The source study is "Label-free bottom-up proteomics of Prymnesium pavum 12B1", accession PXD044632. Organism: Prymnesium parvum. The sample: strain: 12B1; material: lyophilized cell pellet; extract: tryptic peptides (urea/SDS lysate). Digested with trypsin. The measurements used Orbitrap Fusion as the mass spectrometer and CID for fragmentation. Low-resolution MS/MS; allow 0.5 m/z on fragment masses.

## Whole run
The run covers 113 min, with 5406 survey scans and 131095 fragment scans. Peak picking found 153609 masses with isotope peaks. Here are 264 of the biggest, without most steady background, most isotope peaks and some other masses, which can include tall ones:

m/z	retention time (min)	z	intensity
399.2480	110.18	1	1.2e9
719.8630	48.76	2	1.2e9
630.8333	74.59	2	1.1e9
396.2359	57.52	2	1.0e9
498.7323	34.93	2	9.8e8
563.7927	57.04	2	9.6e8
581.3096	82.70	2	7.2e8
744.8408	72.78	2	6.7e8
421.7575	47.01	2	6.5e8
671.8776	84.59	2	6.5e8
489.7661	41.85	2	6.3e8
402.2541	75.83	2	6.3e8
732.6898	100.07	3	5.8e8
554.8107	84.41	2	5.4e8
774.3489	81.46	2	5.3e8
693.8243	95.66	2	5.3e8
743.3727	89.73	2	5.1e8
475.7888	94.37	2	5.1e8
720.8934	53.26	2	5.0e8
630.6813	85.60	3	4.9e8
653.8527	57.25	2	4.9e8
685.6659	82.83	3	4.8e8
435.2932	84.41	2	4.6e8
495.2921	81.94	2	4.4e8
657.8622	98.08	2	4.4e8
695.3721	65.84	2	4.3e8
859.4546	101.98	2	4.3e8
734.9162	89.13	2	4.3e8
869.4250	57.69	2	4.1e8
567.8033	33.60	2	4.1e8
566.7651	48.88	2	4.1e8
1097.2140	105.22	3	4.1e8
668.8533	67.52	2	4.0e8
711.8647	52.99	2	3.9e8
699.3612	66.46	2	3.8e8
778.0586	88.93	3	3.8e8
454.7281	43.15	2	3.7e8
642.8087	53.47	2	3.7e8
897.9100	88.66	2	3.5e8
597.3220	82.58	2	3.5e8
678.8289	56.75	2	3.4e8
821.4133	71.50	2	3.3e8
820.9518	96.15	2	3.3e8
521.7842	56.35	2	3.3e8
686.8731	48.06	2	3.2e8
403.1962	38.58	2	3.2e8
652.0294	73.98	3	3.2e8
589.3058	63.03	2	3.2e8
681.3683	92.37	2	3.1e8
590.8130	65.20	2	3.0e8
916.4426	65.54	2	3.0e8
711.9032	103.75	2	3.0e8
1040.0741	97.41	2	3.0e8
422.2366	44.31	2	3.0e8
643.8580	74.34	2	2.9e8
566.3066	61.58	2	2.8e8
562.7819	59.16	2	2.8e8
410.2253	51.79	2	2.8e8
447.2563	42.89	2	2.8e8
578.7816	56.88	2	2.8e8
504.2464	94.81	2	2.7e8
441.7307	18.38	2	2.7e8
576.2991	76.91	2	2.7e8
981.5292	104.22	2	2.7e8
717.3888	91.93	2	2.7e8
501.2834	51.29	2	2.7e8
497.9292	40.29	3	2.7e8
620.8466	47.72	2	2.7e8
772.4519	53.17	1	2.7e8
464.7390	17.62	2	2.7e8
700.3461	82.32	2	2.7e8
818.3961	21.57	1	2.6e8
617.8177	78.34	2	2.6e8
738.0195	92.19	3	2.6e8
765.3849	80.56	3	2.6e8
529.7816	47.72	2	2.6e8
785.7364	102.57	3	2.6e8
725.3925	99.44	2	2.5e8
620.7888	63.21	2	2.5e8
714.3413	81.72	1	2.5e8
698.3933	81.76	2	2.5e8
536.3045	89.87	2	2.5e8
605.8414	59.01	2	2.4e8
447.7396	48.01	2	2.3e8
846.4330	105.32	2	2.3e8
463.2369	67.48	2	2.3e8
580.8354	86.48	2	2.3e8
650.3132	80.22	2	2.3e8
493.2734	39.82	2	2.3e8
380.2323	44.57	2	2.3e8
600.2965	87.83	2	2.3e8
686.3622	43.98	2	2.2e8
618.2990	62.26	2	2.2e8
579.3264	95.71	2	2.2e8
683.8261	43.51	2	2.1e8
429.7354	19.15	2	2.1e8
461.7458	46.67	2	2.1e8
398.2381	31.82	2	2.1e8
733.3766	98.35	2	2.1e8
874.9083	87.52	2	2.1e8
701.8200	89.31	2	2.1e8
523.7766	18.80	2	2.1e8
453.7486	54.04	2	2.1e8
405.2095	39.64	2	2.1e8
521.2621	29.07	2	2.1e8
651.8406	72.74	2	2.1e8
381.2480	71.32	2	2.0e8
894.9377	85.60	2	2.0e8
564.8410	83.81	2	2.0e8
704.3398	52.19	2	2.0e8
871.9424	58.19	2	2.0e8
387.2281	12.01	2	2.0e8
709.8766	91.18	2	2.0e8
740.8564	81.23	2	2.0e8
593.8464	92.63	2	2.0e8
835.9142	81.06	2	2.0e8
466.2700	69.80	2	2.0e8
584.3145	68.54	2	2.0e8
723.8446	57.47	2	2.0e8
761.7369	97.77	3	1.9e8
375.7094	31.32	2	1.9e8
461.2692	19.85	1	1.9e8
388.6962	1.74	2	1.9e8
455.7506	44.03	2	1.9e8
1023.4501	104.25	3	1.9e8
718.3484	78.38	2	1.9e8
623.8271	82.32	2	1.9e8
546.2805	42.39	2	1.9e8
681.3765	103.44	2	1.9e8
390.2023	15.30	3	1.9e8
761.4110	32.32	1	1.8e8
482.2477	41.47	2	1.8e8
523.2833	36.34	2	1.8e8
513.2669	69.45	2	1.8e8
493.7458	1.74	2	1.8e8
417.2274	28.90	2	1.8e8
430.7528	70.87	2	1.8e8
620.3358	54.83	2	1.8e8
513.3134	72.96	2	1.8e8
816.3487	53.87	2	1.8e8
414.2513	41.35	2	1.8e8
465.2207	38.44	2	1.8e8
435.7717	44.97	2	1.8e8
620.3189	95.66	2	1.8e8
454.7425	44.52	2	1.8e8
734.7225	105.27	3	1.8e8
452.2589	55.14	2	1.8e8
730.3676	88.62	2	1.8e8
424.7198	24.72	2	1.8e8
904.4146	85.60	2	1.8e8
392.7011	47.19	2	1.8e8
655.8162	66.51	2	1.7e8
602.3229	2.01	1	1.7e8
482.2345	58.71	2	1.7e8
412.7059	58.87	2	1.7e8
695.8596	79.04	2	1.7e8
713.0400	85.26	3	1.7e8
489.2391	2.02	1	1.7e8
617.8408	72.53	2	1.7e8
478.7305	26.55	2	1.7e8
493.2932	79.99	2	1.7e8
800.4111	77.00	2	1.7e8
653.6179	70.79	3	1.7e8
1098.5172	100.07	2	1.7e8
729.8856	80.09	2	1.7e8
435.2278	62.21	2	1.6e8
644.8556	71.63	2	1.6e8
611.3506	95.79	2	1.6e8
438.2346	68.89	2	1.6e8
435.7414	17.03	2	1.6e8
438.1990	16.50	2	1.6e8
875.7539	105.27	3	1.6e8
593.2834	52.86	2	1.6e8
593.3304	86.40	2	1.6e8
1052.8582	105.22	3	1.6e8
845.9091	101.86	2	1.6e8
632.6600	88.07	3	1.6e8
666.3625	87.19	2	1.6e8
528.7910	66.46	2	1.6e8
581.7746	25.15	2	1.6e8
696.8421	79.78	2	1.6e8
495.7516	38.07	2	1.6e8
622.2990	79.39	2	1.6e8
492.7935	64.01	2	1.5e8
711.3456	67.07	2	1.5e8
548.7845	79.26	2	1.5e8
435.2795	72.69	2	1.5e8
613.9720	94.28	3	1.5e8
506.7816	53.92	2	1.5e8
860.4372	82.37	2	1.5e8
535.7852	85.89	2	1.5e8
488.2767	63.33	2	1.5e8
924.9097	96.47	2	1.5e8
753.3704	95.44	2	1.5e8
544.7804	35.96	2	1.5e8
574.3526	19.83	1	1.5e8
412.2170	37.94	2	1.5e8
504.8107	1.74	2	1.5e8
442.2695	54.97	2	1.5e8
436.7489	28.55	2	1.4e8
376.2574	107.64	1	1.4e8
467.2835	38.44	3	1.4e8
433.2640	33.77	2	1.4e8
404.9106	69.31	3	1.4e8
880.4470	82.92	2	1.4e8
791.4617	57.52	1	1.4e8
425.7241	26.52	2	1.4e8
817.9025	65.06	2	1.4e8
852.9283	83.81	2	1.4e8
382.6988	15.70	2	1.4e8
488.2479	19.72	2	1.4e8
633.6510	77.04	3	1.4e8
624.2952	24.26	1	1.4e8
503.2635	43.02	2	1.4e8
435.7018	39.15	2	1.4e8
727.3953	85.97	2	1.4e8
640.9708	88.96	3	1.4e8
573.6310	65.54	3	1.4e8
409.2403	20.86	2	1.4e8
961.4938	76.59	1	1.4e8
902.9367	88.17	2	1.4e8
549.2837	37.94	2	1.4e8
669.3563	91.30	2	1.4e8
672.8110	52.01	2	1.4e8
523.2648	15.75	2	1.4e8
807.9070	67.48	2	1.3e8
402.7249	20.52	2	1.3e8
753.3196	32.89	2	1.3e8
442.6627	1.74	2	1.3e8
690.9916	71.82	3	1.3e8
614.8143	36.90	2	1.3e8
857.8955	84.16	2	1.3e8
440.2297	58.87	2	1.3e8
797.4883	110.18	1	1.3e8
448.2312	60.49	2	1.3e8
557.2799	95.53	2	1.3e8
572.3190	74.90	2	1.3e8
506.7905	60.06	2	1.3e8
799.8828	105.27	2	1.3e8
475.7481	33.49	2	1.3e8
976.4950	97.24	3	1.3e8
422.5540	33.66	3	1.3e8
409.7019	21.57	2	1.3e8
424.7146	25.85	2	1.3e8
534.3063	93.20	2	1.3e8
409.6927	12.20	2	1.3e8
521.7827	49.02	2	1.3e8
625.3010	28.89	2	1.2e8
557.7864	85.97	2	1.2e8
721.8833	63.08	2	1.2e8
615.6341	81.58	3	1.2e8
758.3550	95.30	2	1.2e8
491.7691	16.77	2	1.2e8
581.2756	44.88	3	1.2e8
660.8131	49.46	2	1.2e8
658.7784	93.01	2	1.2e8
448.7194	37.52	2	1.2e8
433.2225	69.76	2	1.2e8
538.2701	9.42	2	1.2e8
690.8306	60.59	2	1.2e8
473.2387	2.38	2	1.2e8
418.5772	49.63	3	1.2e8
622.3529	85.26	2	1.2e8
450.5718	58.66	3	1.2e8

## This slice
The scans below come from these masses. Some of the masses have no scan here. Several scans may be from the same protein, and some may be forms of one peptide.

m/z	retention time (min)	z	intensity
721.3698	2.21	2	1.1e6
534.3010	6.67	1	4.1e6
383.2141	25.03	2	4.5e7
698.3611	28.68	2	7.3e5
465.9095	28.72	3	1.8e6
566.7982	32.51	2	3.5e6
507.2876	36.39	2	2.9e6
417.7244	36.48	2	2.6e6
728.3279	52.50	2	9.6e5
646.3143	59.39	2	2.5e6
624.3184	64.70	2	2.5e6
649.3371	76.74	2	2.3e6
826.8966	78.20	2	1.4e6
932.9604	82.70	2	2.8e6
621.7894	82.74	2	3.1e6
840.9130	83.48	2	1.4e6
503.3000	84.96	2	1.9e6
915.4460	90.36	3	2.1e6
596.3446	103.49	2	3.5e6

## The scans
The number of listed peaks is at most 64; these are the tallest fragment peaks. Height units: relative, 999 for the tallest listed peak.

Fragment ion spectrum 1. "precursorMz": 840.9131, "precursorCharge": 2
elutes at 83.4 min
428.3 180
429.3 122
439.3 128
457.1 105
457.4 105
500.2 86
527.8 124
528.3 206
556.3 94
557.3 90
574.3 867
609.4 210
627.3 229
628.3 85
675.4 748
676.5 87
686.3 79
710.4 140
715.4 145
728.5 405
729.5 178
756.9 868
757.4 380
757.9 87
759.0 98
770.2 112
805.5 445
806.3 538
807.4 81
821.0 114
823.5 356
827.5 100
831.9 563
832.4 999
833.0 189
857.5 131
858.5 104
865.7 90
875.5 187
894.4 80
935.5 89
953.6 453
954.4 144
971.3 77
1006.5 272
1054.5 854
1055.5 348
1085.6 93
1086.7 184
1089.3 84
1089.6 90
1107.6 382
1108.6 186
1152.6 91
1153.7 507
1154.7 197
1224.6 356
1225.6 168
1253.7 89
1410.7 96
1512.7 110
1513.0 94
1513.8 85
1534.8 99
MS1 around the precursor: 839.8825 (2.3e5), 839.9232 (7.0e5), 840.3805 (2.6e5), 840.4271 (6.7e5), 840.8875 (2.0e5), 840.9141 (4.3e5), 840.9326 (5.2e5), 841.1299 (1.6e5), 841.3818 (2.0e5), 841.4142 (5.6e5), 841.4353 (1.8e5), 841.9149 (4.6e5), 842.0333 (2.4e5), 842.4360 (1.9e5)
Likeliest peptide: AGASGIAVTFMTPQDSK
Confidence in the match: firm
Close rivals: none in contention
Source protein: RNA helicase (AB1Y20_004326, A0AB34IXT6)
Fragment ions:
574.3  y5
1054.5  y9
675.4  y6
831.9  p-H2O++
806.3  y7
1153.7  y10
953.6  y8
805.5  y16++
728.5  b9
1107.6  b12
1224.6  y11
1055.5  y9 M+1
1006.5  b11
627.3  b8
609.4  b8-H2O
528.3  b7
1154.7  y10 M+1
875.5  b10
1108.6  b12 M+1
729.5  b9 M+1
1225.6  y11 M+1
710.4  b9-H2O
857.5  b10-H2O
439.3  b6-H2O
527.8  y9++
457.4  b6
1534.8  b16
556.3  y5-H2O
1089.6  b12-H2O
676.5  y6 M+1
500.2  a7
628.3  b8 M+1
807.4  y7 M+1

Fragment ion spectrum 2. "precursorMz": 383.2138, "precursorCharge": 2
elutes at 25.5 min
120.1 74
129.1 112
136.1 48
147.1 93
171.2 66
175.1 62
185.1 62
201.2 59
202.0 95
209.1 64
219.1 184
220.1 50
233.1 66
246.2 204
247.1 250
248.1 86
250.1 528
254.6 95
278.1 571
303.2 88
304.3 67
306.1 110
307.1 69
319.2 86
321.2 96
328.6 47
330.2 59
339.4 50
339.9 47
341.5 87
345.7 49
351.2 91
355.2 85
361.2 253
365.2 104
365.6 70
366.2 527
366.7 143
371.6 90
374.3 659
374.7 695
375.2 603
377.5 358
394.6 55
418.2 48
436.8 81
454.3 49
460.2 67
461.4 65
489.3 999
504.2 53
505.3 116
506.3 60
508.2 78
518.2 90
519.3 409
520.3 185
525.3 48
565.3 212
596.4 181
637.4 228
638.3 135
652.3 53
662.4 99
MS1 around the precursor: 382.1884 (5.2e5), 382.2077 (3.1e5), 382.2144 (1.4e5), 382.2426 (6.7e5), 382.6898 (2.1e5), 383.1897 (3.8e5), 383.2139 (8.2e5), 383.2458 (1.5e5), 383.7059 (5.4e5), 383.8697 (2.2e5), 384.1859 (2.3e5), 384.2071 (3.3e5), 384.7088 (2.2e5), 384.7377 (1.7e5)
Likeliest peptide: not identified

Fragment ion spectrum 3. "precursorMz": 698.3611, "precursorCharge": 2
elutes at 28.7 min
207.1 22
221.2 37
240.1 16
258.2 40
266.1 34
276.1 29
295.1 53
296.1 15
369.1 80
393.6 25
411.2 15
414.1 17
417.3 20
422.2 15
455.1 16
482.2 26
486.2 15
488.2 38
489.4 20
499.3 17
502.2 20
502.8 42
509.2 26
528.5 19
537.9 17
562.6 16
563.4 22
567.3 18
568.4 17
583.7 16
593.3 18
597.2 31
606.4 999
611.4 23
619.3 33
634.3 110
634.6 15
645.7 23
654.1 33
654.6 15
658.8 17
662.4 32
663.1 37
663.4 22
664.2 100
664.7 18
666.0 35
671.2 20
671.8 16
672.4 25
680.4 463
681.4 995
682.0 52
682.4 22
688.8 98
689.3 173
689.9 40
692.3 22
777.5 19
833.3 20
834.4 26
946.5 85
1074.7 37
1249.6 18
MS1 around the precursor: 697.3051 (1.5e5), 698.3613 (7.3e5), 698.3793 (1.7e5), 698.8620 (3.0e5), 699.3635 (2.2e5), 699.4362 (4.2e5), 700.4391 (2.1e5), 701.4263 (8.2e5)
Likeliest peptide: SPHQITIGTANEK
Confidence in the match: firm
Close rivals: none in contention
Source protein: RNA helicase (AB1Y20_004326, A0AB34IXT6)
Fragment ions:
606.4  y11++
689.3  p-H2O++
664.2  b6
946.5  y9
258.2  y2-H2O
1074.7  y10
619.3  y6
276.1  y2
834.4  b8
563.4  b5
417.3  y8++
1249.6  b12

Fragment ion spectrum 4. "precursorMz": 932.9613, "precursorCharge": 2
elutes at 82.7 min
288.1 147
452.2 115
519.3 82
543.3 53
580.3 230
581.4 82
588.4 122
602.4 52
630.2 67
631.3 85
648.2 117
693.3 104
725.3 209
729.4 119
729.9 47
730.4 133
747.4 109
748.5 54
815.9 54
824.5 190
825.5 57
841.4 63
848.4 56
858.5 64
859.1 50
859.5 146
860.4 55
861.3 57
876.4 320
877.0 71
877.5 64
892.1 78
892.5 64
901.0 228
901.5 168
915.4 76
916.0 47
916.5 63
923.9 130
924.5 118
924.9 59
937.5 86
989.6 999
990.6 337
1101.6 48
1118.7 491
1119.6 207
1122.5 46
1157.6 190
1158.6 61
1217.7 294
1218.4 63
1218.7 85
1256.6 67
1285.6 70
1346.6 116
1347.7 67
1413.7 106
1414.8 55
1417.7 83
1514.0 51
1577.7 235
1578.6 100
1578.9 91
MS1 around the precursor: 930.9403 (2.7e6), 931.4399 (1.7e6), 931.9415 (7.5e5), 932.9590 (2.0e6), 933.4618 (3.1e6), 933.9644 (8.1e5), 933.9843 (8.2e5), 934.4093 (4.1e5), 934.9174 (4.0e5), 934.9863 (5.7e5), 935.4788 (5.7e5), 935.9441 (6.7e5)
Likeliest peptide: SFVNAEVEPQALQYNR
Confidence in the match: firm
Close rivals: none in contention
Source protein: Isovaleryl-CoA dehydrogenase (AB1Y20_014616, A0AB34IB45)
Fragment ions:
989.6  y8
1118.7  y9
990.6  y8 M+1
876.4  b8
1217.7  y10
580.3  y4
1119.6  y9 M+1
859.5  b8-NH3
730.4  b7-NH3
923.9  p-H2O++
729.4  b7-H2O
648.2  b6
1346.6  y11
452.2  y3
747.4  b7 or y6-NH3
1413.7  b13
693.3  y5
631.3  b6-NH3
1417.7  y12
581.4  y4 M+1
519.3  b5
1285.6  b12
630.2  b6-H2O
1347.7  y11 M+1
892.5  y7
858.5  b8-H2O
848.4  a8
860.4  b8-NH3 M+1
1414.8  b13 M+1
815.9  y14++

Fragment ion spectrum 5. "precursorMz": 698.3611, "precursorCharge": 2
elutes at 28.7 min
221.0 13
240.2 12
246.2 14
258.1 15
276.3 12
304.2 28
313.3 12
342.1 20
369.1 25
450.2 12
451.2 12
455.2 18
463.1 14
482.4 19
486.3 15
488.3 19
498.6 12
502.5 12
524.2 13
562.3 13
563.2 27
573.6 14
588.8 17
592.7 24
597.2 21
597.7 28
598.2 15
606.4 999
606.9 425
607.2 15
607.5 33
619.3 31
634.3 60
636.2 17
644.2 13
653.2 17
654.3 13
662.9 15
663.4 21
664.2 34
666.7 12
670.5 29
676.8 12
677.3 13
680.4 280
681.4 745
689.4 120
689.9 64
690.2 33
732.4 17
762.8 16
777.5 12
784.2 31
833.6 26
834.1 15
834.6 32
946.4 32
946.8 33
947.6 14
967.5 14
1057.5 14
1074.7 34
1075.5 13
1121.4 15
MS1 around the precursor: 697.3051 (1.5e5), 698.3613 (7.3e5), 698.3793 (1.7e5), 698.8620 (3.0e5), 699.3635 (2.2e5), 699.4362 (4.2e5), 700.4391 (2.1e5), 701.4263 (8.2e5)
The same precursor as scan 3 and at about the same time. Recurring here: that scan's b5, b6, b8, y6, y9, y10 and y11++.
Likeliest peptide: SPHQITIGTANEK
Confidence in the match: firm
Close rivals: none in contention
Source protein: RNA helicase (AB1Y20_004326, A0AB34IXT6)
Fragment ions:
606.4  y11++
689.4  p-H2O++
1074.7  y10
664.2  b6
834.6  b8
946.4  y9
619.3  y6
304.2  b3-H2O
563.2  b5
833.6  y8
1075.5  y10 M+1

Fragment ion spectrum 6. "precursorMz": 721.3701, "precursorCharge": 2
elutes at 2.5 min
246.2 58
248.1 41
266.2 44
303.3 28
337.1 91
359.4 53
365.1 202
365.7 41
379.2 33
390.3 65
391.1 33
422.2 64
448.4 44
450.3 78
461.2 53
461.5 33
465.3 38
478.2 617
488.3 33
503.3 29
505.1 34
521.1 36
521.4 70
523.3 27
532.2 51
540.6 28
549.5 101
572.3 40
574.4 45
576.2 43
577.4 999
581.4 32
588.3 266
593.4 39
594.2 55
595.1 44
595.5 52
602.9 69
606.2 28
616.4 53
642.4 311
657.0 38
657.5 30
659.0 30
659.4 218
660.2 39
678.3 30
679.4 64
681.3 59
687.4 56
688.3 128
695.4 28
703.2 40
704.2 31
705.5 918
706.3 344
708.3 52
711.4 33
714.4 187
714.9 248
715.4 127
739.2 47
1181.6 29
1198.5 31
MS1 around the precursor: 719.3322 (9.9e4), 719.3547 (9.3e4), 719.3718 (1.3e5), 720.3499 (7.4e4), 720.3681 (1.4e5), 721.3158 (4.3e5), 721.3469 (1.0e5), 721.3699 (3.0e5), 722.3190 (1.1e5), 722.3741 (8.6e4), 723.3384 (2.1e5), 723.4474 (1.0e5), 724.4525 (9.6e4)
Likeliest peptide: no confident match

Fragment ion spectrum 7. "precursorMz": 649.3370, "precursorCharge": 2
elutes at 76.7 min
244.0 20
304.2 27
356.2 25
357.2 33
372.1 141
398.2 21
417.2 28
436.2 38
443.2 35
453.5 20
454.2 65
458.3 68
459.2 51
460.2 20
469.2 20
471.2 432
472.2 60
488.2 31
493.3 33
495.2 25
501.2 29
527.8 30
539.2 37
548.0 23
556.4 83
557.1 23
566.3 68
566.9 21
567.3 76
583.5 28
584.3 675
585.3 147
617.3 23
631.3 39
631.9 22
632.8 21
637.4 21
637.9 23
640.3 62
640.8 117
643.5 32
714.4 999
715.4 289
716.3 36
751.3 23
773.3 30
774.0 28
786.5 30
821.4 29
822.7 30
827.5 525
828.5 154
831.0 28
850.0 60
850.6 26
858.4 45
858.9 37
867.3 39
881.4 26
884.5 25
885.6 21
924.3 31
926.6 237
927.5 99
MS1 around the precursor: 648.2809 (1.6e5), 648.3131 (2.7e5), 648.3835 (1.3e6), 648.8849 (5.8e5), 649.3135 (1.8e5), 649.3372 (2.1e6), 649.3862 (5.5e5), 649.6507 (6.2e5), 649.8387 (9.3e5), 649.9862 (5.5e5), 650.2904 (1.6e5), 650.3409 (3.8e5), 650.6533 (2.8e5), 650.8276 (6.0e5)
Likeliest peptide: DAGQVIPEALER
Confidence in the match: firm
Close rivals: none in contention
Source protein: RNA helicase (AB1Y20_004326, A0AB34IXT6)
Fragment ions:
714.4  y6
584.3  b6
827.5  y7
471.2  b5
715.4  y6 M+1
926.6  y8
828.5  y7 M+1
585.3  b6 M+1
372.1  b4
927.5  y8 M+1
556.4  y10++ or a6
567.3  b6-NH3
566.3  b6-H2O
454.2  b5-NH3
472.2  b5 M+1
443.2  a5
488.2  y4
417.2  y3
304.2  y2
617.3  y5
244.0  b3

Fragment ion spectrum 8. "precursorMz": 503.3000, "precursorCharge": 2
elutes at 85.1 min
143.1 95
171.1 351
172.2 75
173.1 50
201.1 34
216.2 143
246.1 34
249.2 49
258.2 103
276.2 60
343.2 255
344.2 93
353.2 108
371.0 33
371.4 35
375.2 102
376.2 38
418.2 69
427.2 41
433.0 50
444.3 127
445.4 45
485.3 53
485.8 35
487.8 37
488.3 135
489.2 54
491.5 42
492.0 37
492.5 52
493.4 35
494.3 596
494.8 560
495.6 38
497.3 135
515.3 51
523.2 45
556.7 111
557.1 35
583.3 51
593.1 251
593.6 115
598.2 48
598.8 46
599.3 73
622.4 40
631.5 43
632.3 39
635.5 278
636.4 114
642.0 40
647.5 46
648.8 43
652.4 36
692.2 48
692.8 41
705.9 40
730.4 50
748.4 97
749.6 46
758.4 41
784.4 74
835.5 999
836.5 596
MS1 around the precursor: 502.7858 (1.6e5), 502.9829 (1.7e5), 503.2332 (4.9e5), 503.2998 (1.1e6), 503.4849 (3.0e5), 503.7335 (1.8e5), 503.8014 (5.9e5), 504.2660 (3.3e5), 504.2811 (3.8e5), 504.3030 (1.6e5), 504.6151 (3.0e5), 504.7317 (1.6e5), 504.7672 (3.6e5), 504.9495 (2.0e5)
Likeliest peptide: AVSLFLVEK
Confidence in the match: firm
Close rivals: none in contention
Source protein: Isovaleryl-CoA dehydrogenase (AB1Y20_014616, A0AB34IB45)
Fragment ions:
835.5  y7
494.3  p-H2O++
836.5  y7 M+1
171.1  b2
635.5  y5
488.3  y4
636.4  y5 M+1
353.2  b4-H2O
258.2  b3
375.2  y3
748.4  y6
143.1  a2
276.2  y2
489.2  y4 M+1
749.6  y6 M+1
631.5  b6

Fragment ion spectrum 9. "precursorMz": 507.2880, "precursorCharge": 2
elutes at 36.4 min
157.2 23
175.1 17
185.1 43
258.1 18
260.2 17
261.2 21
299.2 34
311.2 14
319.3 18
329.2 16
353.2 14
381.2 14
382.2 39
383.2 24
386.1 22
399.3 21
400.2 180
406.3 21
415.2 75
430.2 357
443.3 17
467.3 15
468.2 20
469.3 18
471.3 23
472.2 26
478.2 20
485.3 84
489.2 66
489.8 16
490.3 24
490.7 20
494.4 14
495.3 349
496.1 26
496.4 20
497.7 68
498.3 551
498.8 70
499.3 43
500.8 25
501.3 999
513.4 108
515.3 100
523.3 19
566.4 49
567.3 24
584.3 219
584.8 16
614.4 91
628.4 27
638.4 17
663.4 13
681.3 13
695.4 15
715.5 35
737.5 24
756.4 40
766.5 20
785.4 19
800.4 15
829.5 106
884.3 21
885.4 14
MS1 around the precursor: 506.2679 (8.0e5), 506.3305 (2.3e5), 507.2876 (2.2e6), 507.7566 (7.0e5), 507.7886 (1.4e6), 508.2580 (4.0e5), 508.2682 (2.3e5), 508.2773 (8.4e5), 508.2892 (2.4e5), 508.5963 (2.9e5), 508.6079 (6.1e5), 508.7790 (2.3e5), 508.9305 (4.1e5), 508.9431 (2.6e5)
Likeliest peptide: AINTLAPASR
Confidence in the match: firm
Close rivals: none in contention
Source protein: RNA helicase (AB1Y20_004326, A0AB34IXT6)
Fragment ions:
501.3  y5
498.3  p-H2O++
430.2  y4
495.3  b5-H2O
584.3  b6
400.2  b4
513.4  b5
829.5  y8
614.4  y6
485.3  a5
415.2  y8++
566.4  b6-H2O
185.1  b2
382.2  b4-H2O
715.5  y7
299.2  b3

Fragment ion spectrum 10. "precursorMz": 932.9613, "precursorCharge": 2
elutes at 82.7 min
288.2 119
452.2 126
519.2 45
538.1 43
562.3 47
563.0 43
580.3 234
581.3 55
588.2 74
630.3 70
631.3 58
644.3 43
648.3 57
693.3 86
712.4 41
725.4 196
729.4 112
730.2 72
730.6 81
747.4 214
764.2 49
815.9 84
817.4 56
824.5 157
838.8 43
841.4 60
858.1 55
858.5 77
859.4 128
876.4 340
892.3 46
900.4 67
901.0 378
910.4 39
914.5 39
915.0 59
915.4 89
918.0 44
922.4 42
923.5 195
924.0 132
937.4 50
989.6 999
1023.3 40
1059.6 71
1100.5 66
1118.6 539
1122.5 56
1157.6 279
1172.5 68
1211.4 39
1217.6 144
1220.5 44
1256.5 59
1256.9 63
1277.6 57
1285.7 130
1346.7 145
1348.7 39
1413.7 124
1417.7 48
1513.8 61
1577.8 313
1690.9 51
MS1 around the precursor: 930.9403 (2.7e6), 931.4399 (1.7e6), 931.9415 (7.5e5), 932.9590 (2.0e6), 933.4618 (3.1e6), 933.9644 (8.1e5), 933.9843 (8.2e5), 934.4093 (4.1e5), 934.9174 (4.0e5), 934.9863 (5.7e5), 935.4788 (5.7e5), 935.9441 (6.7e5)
Same precursor as scan 4 and at about the same time. Recurring here: scan 4's y4, y5, y8, y9, y10, y11, y12 and y14++.
Likeliest peptide: SFVNAEVEPQALQYNR
Confidence in the match: firm
Close rivals: none in contention
Source protein: Isovaleryl-CoA dehydrogenase (AB1Y20_014616, A0AB34IB45)
Fragment ions:
989.6  y8
1118.6  y9
876.4  b8
580.3  y4
747.4  b7
1346.7  y11
1217.6  y10
924.0  p-H2O++
1285.7  b12
859.4  b8-NH3
452.2  y3
1413.7  b13
729.4  b7-H2O
693.3  y5
815.9  y14++
858.5  b8-H2O
630.3  b6-H2O
1172.5  b11
1100.5  y9-H2O
1513.8  y13-H2O
648.3  b6
581.3  y4 M+1
1690.9  b15
1417.7  y12
562.3  y4-H2O
519.2  b5

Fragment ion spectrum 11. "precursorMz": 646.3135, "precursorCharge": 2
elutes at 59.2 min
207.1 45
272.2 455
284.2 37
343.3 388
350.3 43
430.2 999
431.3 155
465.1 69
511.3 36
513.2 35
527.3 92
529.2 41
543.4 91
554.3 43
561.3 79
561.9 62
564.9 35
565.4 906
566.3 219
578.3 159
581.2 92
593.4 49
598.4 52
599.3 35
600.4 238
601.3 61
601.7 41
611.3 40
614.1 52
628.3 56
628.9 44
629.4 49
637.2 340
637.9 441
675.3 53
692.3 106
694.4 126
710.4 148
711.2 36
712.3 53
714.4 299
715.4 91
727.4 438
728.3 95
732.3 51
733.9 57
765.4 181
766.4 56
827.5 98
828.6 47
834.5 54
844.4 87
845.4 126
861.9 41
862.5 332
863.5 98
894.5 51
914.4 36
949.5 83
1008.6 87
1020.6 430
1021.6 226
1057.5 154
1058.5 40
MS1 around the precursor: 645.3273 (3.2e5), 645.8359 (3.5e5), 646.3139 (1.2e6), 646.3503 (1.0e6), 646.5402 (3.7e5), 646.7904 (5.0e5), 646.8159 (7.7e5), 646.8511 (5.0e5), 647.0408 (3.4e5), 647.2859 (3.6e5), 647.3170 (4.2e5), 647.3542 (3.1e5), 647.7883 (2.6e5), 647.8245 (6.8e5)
Likeliest peptide: YADDLNGISPAR
Confidence in the match: firm
Close rivals: none in contention
Source protein: HNH nuclease domain-containing protein (AB1Y20_022741, A0AB34JH33)
Fragment ions:
430.2  y4
343.3  y3
637.2  p-H2O++
862.5  b8
714.4  y7
600.4  y6
578.3  b5
431.3  y4 M+1
1057.5  y10
845.4  b8-NH3
692.3  b6
863.5  b8 M+1
827.5  y8
715.4  y7 M+1
543.4  y5
844.4  b8-H2O
949.5  b9
465.1  b4
601.3  y6 M+1
834.5  a8
675.3  b6-NH3
732.3  b7-NH3
828.6  y8 M+1
207.1  a2
350.3  b3
1058.5  y10 M+1
564.9  y11++

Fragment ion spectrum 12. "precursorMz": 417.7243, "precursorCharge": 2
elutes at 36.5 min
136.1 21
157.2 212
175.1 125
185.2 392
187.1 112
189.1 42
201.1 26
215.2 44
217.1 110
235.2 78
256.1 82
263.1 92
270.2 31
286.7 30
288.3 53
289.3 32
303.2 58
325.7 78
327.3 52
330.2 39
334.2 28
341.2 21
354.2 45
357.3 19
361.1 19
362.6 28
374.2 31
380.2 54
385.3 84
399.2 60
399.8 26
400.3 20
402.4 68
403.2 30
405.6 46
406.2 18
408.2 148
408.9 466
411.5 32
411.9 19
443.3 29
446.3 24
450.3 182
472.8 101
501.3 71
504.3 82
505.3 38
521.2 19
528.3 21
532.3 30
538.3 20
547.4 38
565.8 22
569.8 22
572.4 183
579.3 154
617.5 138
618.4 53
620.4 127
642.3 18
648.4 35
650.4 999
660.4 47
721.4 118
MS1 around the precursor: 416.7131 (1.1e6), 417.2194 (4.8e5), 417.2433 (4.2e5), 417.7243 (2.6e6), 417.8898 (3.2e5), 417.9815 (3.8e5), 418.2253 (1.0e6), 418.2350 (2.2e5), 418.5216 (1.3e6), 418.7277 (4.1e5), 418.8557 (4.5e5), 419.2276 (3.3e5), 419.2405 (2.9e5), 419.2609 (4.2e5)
Likeliest peptide: LAAEFQR
Confidence in the match: firm
Close rivals: none in contention
Source protein: RNA helicase (AB1Y20_004326, A0AB34IXT6)
Fragment ions:
650.4  y5
408.9  p-H2O++
185.2  b2
157.2  a2 or y1-H2O
450.3  y3
579.3  y4
175.1  y1
721.4  y6
385.3  b4
256.1  b3
504.3  a5
303.2  y2
660.4  b6
532.3  b5

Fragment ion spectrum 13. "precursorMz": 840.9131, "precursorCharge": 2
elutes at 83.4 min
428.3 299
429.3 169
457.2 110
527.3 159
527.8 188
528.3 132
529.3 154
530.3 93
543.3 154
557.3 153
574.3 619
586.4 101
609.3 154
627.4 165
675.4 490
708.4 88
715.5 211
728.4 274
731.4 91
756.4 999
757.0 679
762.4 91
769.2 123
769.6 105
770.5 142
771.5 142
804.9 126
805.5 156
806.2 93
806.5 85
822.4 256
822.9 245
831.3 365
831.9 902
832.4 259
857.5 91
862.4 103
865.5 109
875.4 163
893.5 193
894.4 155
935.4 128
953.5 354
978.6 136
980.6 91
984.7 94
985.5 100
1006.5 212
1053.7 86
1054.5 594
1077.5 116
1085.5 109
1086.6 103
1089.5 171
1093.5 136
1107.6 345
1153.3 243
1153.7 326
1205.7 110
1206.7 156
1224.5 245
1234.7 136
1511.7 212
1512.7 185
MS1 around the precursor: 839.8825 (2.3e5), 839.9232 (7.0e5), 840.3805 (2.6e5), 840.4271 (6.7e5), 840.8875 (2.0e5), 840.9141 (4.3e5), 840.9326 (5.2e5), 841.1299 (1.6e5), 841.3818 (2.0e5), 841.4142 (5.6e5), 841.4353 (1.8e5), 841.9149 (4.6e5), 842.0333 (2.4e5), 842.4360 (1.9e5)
The same precursor as scan 1 and at about the same time. Recurring here: scan 1's y5, y6, y8, y9, y9++, y10, y11 and y16++.
Likeliest peptide: AGASGIAVTFMTPQDSK
Confidence in the match: firm
Close rivals: none in contention
Source protein: RNA helicase (AB1Y20_004326, A0AB34IXT6)
Fragment ions:
831.9  p-H2O++
574.3  y5
1054.5  y9
675.4  y6
953.5  y8
1107.6  b12
1153.7  y10
728.4  b9
1224.5  y11
1006.5  b11
527.8  y9++
1089.5  b12-H2O
627.4  b8
875.4  b10
805.5  y16++
609.3  b8-H2O
557.3  y5-NH3
528.3  b7
935.4  y8-H2O
457.2  b6
857.5  b10-H2O

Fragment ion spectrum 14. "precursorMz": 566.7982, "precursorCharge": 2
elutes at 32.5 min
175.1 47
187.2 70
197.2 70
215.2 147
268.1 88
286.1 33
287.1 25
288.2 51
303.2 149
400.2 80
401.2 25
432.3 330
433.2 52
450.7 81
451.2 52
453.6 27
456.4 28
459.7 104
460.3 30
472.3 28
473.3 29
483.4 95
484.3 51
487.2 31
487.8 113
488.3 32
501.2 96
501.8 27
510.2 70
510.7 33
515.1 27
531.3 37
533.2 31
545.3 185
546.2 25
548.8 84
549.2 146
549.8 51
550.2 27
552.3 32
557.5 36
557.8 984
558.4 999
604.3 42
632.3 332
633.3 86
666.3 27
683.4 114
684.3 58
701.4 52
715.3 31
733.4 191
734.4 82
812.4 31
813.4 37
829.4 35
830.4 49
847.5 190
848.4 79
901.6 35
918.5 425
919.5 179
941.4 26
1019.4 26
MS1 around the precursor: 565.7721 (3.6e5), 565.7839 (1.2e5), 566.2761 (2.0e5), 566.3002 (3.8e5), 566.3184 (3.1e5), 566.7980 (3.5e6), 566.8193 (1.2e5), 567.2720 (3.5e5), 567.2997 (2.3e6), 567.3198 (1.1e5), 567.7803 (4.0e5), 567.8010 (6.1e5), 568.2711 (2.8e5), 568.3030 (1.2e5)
Likeliest peptide: LTANTSIEQR
Confidence in the match: firm
Close rivals: none in contention
Source protein: RNA helicase (AB1Y20_004326, A0AB34IXT6)
Fragment ions:
557.8  p-H2O++
918.5  y8
632.3  y5
432.3  y3
733.4  y6
847.5  y7
545.3  y4
919.5  y8 M+1
303.2  y2
215.2  b2
683.4  b7-H2O
459.7  y8++
501.2  b5
483.4  b5-H2O
268.1  b3-H2O
633.3  y5 M+1
734.4  y6 M+1
450.7  y8-H2O++
400.2  b4
848.4  y7 M+1
187.2  a2
510.2  y9++
197.2  b2-H2O
684.3  b7-H2O M+1
433.2  y3 M+1
701.4  b7
175.1  y1
813.4  b8-NH3
829.4  y7-H2O
812.4  b8-H2O
715.3  y6-H2O
473.3  a5
941.4  b9-NH3
546.2  y4 M+1
401.2  b4 M+1

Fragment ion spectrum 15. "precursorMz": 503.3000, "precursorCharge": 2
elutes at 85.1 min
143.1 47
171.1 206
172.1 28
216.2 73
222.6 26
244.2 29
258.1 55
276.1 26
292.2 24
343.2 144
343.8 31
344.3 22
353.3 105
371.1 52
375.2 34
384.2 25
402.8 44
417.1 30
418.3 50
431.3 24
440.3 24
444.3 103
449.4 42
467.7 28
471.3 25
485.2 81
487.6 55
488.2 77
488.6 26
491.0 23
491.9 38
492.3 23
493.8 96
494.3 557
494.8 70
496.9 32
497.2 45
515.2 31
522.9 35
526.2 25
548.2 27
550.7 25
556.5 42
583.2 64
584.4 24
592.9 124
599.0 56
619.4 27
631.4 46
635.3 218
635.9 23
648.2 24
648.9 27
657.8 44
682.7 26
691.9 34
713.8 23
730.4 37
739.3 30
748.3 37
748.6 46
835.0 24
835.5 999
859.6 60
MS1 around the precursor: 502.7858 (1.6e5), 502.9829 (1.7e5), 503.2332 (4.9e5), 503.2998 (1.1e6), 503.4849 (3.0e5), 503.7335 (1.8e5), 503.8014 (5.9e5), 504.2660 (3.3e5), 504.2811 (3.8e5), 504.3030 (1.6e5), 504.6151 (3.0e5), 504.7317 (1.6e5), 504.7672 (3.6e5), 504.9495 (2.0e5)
The same precursor as scan 8 and at about the same time. Shared peaks include scan 8's b2, b6, y2, y3, y4, y5 and y7.
Likeliest peptide: AVSLFLVEK
Confidence in the match: firm
Close rivals: none in contention
Source protein: Isovaleryl-CoA dehydrogenase (AB1Y20_014616, A0AB34IB45)
Fragment ions:
835.5  y7
494.3  p-H2O++
635.3  y5
171.1  b2
343.2  a4
353.3  b4-H2O
488.2  y4
859.6  b8
371.1  b4
143.1  a2
631.4  b6
375.2  y3
276.1  y2
471.3  y4-NH3

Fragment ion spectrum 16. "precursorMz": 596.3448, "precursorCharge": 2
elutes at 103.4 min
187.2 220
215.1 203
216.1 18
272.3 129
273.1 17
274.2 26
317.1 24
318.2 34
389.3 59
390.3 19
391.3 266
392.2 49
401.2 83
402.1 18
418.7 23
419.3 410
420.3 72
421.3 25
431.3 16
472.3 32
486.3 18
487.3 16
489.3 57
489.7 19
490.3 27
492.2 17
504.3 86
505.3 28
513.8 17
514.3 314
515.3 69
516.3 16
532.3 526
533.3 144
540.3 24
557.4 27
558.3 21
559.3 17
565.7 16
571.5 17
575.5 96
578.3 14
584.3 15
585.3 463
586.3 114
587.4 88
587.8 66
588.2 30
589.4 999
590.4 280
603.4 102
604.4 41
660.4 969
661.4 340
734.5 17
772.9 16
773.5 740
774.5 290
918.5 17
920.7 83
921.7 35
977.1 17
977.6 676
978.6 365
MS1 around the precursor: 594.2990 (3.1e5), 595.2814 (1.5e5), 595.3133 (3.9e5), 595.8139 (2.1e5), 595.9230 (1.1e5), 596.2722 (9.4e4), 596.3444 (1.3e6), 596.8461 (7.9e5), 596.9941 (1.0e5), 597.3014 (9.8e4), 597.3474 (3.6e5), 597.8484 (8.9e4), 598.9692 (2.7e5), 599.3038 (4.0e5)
Likeliest peptide: TLGFLAPAFVR
Confidence in the match: firm
Close rivals: none in contention
Source protein: RNA helicase (AB1Y20_004326, A0AB34IXT6)
Fragment ions:
589.4  y5
660.4  y6
773.5  y7
977.6  y9
532.3  b5
585.3  b6-H2O
419.3  b4
978.6  y9 M+1
661.4  y6 M+1
514.3  b5-H2O
774.5  y7 M+1
590.4  y5 M+1
391.3  a4
187.2  a2
215.1  b2
533.3  b5 M+1
272.3  b3
586.3  b6-H2O M+1
603.4  b6
504.3  a5
401.2  b4-H2O
920.7  y8
420.3  b4 M+1
515.3  b5-H2O M+1
489.3  y9++
604.4  b6 M+1
921.7  y8 M+1
274.2  y2
421.3  y3
402.1  b4-H2O M+1
918.5  b9

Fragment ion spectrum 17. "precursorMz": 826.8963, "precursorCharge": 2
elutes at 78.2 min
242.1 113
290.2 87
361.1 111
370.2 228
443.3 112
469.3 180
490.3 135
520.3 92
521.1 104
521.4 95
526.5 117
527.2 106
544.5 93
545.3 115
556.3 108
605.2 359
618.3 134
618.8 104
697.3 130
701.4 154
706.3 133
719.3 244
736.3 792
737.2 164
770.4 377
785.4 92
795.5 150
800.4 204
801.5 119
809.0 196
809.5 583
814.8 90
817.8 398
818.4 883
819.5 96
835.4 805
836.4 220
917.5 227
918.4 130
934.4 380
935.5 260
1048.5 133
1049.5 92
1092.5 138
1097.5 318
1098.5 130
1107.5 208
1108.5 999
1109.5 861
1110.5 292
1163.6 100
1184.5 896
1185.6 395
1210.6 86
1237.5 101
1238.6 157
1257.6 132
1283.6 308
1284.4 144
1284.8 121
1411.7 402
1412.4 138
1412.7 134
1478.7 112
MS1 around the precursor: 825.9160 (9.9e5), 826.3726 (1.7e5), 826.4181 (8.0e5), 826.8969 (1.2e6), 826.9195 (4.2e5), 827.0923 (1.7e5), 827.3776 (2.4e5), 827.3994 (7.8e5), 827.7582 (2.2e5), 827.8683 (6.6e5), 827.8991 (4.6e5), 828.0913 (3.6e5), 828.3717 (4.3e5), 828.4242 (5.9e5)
Likeliest peptide: LQQVSYVVMDEADR
Confidence in the match: firm
Close rivals: none in contention
Source protein: RNA helicase (AB1Y20_004326, A0AB34IXT6)
Fragment ions:
1184.5  y10
835.4  y7
736.3  y6
1411.7  y12
817.8  p-H2O++
1185.6  y10 M+1
934.4  y8
770.4  y13++
605.2  y5
1097.5  y9
1283.6  y11
935.5  y8 M+1
719.3  b6
370.2  b3
917.5  b8
836.4  y7 M+1
800.4  b7-H2O
469.3  b4
737.2  y6 M+1
701.4  b6-H2O
1284.4  y11 M+1
490.3  y4
1048.5  b9
706.3  y12++
1098.5  y9 M+1
918.4  b8 M+1
801.5  b7-H2O M+1
242.1  b2
1478.7  b13
361.1  y3
556.3  b5
1163.6  b10
1049.5  b9 M+1
290.2  y2

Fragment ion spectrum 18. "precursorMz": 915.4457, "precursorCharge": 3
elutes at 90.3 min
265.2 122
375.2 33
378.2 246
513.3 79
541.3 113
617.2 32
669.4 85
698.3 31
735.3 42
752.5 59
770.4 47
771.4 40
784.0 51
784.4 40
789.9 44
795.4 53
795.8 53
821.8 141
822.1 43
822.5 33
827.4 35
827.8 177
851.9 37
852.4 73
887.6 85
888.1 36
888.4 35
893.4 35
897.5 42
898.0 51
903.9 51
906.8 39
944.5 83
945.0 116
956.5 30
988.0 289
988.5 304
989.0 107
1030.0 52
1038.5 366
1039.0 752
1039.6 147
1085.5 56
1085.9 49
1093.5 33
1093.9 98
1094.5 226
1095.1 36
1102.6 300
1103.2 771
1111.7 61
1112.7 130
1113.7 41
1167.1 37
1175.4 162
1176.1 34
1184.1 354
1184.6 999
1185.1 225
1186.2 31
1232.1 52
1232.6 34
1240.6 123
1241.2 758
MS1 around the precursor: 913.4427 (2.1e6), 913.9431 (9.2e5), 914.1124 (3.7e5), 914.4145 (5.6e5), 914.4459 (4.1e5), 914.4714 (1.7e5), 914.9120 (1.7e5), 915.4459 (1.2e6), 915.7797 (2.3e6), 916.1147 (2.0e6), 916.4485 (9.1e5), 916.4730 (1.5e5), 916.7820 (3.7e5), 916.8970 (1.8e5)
Likeliest peptide: TYLYQTSNALDLESAGNRLDTDGVK
Confidence in the match: firm
Close rivals: none in contention
Source protein: Isovaleryl-CoA dehydrogenase (AB1Y20_014616, A0AB34IB45)
Fragment ions:
1038.5  y20++
1184.1  y22++
1102.6  y21++
988.0  y19++
378.2  b3
827.8  y23+++
1175.4  y22-H2O++ or y22-NH3++
1240.6  y23++
265.2  b2
541.3  b4
1093.9  y21-H2O++ or y21-NH3++
669.4  b5
887.6  y17++
944.5  y18++
795.4  y15++
770.4  b6
851.9  y16++
1232.6  y12

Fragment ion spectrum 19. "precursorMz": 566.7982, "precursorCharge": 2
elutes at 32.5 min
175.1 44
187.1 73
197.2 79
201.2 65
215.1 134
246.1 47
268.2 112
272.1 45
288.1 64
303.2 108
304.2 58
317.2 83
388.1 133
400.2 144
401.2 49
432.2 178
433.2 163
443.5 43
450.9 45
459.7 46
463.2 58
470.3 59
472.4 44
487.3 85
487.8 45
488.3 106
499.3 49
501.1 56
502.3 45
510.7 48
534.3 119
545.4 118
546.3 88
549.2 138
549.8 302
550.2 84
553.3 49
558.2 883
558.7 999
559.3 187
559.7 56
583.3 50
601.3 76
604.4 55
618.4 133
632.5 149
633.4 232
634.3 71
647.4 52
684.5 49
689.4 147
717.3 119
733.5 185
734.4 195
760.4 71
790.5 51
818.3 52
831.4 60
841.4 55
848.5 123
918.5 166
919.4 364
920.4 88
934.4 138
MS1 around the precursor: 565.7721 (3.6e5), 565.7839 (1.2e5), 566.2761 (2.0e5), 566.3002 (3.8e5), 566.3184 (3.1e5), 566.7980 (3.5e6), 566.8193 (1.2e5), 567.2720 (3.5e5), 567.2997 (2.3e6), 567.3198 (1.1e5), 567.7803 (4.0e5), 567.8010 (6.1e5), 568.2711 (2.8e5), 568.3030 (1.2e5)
Same precursor as scan 14 and at about the same time. Recurring here: scan 14's b4, y1, y2, y3, y4, y5, y6 and y8.
Likeliest peptide: LTANTSIEQR
Confidence in the match: firm
Close rivals: none in contention
Source protein: RNA helicase (AB1Y20_004326, A0AB34IXT6)
Fragment ions:
558.7  p-NH3++
558.2  p-H2O++
733.5  y6
432.2  y3
918.5  y8
632.5  y5
400.2  b4
215.1  b2
545.4  y4
268.2  b3-H2O
303.2  y2
197.2  b2-H2O
187.1  a2
401.2  b4 M+1
684.5  b7-NH3
175.1  y1

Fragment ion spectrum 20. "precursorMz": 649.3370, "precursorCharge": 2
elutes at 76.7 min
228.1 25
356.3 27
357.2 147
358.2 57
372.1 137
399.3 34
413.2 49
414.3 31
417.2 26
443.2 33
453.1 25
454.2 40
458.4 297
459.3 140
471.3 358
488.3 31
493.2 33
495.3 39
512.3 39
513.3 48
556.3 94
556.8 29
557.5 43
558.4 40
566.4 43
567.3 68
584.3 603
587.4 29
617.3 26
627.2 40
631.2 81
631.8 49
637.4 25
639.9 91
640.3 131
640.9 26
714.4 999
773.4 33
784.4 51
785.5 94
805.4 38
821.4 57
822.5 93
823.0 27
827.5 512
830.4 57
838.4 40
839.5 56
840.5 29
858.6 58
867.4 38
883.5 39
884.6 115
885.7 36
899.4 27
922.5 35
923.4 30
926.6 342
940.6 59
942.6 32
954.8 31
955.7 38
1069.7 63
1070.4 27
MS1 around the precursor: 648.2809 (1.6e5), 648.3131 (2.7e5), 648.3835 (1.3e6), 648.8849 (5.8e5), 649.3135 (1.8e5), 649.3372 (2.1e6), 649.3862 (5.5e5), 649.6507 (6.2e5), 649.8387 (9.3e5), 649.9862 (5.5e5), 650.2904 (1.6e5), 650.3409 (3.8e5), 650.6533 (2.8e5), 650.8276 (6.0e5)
The same precursor as scan 7 and at about the same time. Recurring here: that scan's b5, b6, y3, y4, y5, y6, y7 and y8.
Likeliest peptide: DAGQVIPEALER
Confidence in the match: firm
Close rivals: none in contention
Source protein: RNA helicase (AB1Y20_004326, A0AB34IXT6)
Fragment ions:
714.4  y6
584.3  b6
827.5  y7
471.3  b5
926.6  y8
372.1  b4
640.3  p-H2O++
556.3  y10++ or a6
567.3  b6-NH3
566.4  b6-H2O
454.2  b5-NH3
399.3  y3-H2O
443.2  a5
488.3  y4
617.3  y5
417.2  y3
453.1  b5-H2O

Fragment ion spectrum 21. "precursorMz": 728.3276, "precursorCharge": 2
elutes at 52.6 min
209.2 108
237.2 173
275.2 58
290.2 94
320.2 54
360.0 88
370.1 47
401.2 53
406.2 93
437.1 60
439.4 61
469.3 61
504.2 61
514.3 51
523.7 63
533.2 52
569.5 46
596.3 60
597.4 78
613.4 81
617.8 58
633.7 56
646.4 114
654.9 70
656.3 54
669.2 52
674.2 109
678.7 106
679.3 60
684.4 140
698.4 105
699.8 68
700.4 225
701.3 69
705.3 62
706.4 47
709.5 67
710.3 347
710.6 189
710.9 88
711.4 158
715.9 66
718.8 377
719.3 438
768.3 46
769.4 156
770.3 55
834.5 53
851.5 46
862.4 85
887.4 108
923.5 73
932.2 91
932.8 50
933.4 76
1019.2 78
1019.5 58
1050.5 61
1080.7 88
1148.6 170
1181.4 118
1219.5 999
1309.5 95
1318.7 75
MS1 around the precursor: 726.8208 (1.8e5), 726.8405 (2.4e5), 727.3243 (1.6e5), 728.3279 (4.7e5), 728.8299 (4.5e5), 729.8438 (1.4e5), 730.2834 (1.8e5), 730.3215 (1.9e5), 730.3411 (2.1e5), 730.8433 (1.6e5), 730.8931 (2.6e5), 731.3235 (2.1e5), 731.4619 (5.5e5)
Likeliest peptide: HVAESYAEYMAGK
Confidence in the match: firm
Close rivals: none in contention
Source protein: Isovaleryl-CoA dehydrogenase (AB1Y20_014616, A0AB34IB45)
Fragment ions:
1219.5  y11
719.3  p-H2O++
237.2  b2
1148.6  y10
769.4  y7
1181.4  b10
887.4  b8
209.2  a2
698.4  y6
1309.5  b12
290.2  b3-H2O
406.2  y4
932.2  y8
1318.7  y12
1050.5  b9
437.1  b4
1019.5  y9
275.2  y3
770.3  y7 M+1
669.2  b6-H2O

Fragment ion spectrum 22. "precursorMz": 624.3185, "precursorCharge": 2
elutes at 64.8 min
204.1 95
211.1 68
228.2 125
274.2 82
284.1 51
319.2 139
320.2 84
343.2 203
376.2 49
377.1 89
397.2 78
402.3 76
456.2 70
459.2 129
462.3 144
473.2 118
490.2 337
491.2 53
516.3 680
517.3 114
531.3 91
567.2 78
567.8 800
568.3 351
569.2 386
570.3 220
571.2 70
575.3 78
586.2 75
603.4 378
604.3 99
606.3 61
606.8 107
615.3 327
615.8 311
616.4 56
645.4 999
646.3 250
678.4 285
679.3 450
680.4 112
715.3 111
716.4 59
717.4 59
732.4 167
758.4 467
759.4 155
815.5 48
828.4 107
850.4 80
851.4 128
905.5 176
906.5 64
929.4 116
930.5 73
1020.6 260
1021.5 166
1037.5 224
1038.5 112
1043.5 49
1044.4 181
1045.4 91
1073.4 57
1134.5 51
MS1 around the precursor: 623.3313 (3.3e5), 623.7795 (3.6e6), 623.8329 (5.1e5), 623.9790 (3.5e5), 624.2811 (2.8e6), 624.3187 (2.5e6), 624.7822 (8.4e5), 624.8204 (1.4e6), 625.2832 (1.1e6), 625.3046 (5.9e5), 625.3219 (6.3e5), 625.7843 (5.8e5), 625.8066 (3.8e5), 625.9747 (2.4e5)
Likeliest peptide: LNDFIEGGQVR
Confidence in the match: firm
Close rivals: none in contention
Source protein: RNA helicase (AB1Y20_004326, A0AB34IXT6)
Fragment ions:
645.4  y6
567.8  y10++
516.3  y5
758.4  y7
603.4  b5
490.2  b4
615.3  p-H2O++
1020.6  y9
646.3  y6 M+1
343.2  b3
905.5  y8
732.4  b6
1021.5  y9 M+1
759.4  y7 M+1
462.3  a4
459.2  y4
228.2  b2
473.2  b4-NH3
517.3  y5 M+1
715.3  b6-NH3
828.4  b8-H2O
604.3  b5 M+1
274.2  y2
575.3  a5
402.3  y3
211.1  b2-NH3
906.5  y8 M+1
716.4  b6-NH3 M+1
491.2  b4 M+1
1134.5  y10

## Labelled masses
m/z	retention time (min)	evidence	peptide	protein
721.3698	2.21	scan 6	not assigned	-
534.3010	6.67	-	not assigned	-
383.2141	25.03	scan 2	not assigned	-
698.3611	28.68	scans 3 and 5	SPHQITIGTANEK	RNA helicase (A0AB34IXT6)
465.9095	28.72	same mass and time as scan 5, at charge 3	SPHQITIGTANEK	RNA helicase (A0AB34IXT6)
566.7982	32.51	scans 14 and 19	LTANTSIEQR	RNA helicase (A0AB34IXT6)
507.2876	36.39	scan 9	AINTLAPASR	RNA helicase (A0AB34IXT6)
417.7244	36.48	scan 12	LAAEFQR	RNA helicase (A0AB34IXT6)
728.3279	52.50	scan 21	HVAESYAEYMAGK	Isovaleryl-CoA dehydrogenase (A0AB34IB45)
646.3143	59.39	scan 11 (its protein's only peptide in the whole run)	YADDLNGISPAR	HNH nuclease domain-containing protein (A0AB34JH33) (rests on one peptide)
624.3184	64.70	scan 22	LNDFIEGGQVR	RNA helicase (A0AB34IXT6)
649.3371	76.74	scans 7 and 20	DAGQVIPEALER	RNA helicase (A0AB34IXT6)
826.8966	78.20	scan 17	LQQVSYVVMDEADR	RNA helicase (A0AB34IXT6)
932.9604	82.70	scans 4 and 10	SFVNAEVEPQALQYNR	Isovaleryl-CoA dehydrogenase (A0AB34IB45)
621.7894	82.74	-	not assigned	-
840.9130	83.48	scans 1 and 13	AGASGIAVTFMTPQDSK	RNA helicase (A0AB34IXT6)
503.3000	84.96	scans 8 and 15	AVSLFLVEK	Isovaleryl-CoA dehydrogenase (A0AB34IB45)
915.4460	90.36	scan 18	TYLYQTSNALDLESAGNRLDTDGVK	Isovaleryl-CoA dehydrogenase (A0AB34IB45)
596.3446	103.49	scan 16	TLGFLAPAFVR	RNA helicase (A0AB34IXT6)

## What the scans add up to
- Scans 1, 3, 5, 7, 9, 12, 13, 14, 16, 17, 19, 20 and 22: 9 peptides of RNA helicase (AB1Y20_004326, A0AB34IXT6). These scans cover residues 129-139, 211-235, 272-301, 318-327, 418-434 and 445-456 of its 509 residues.
- Scans 4, 8, 10, 15, 18 and 21: 4 peptides of Isovaleryl-CoA dehydrogenase (AB1Y20_014616, A0AB34IB45). These scans cover residues 55-70, 225-233 and 330-367 of its 431 residues.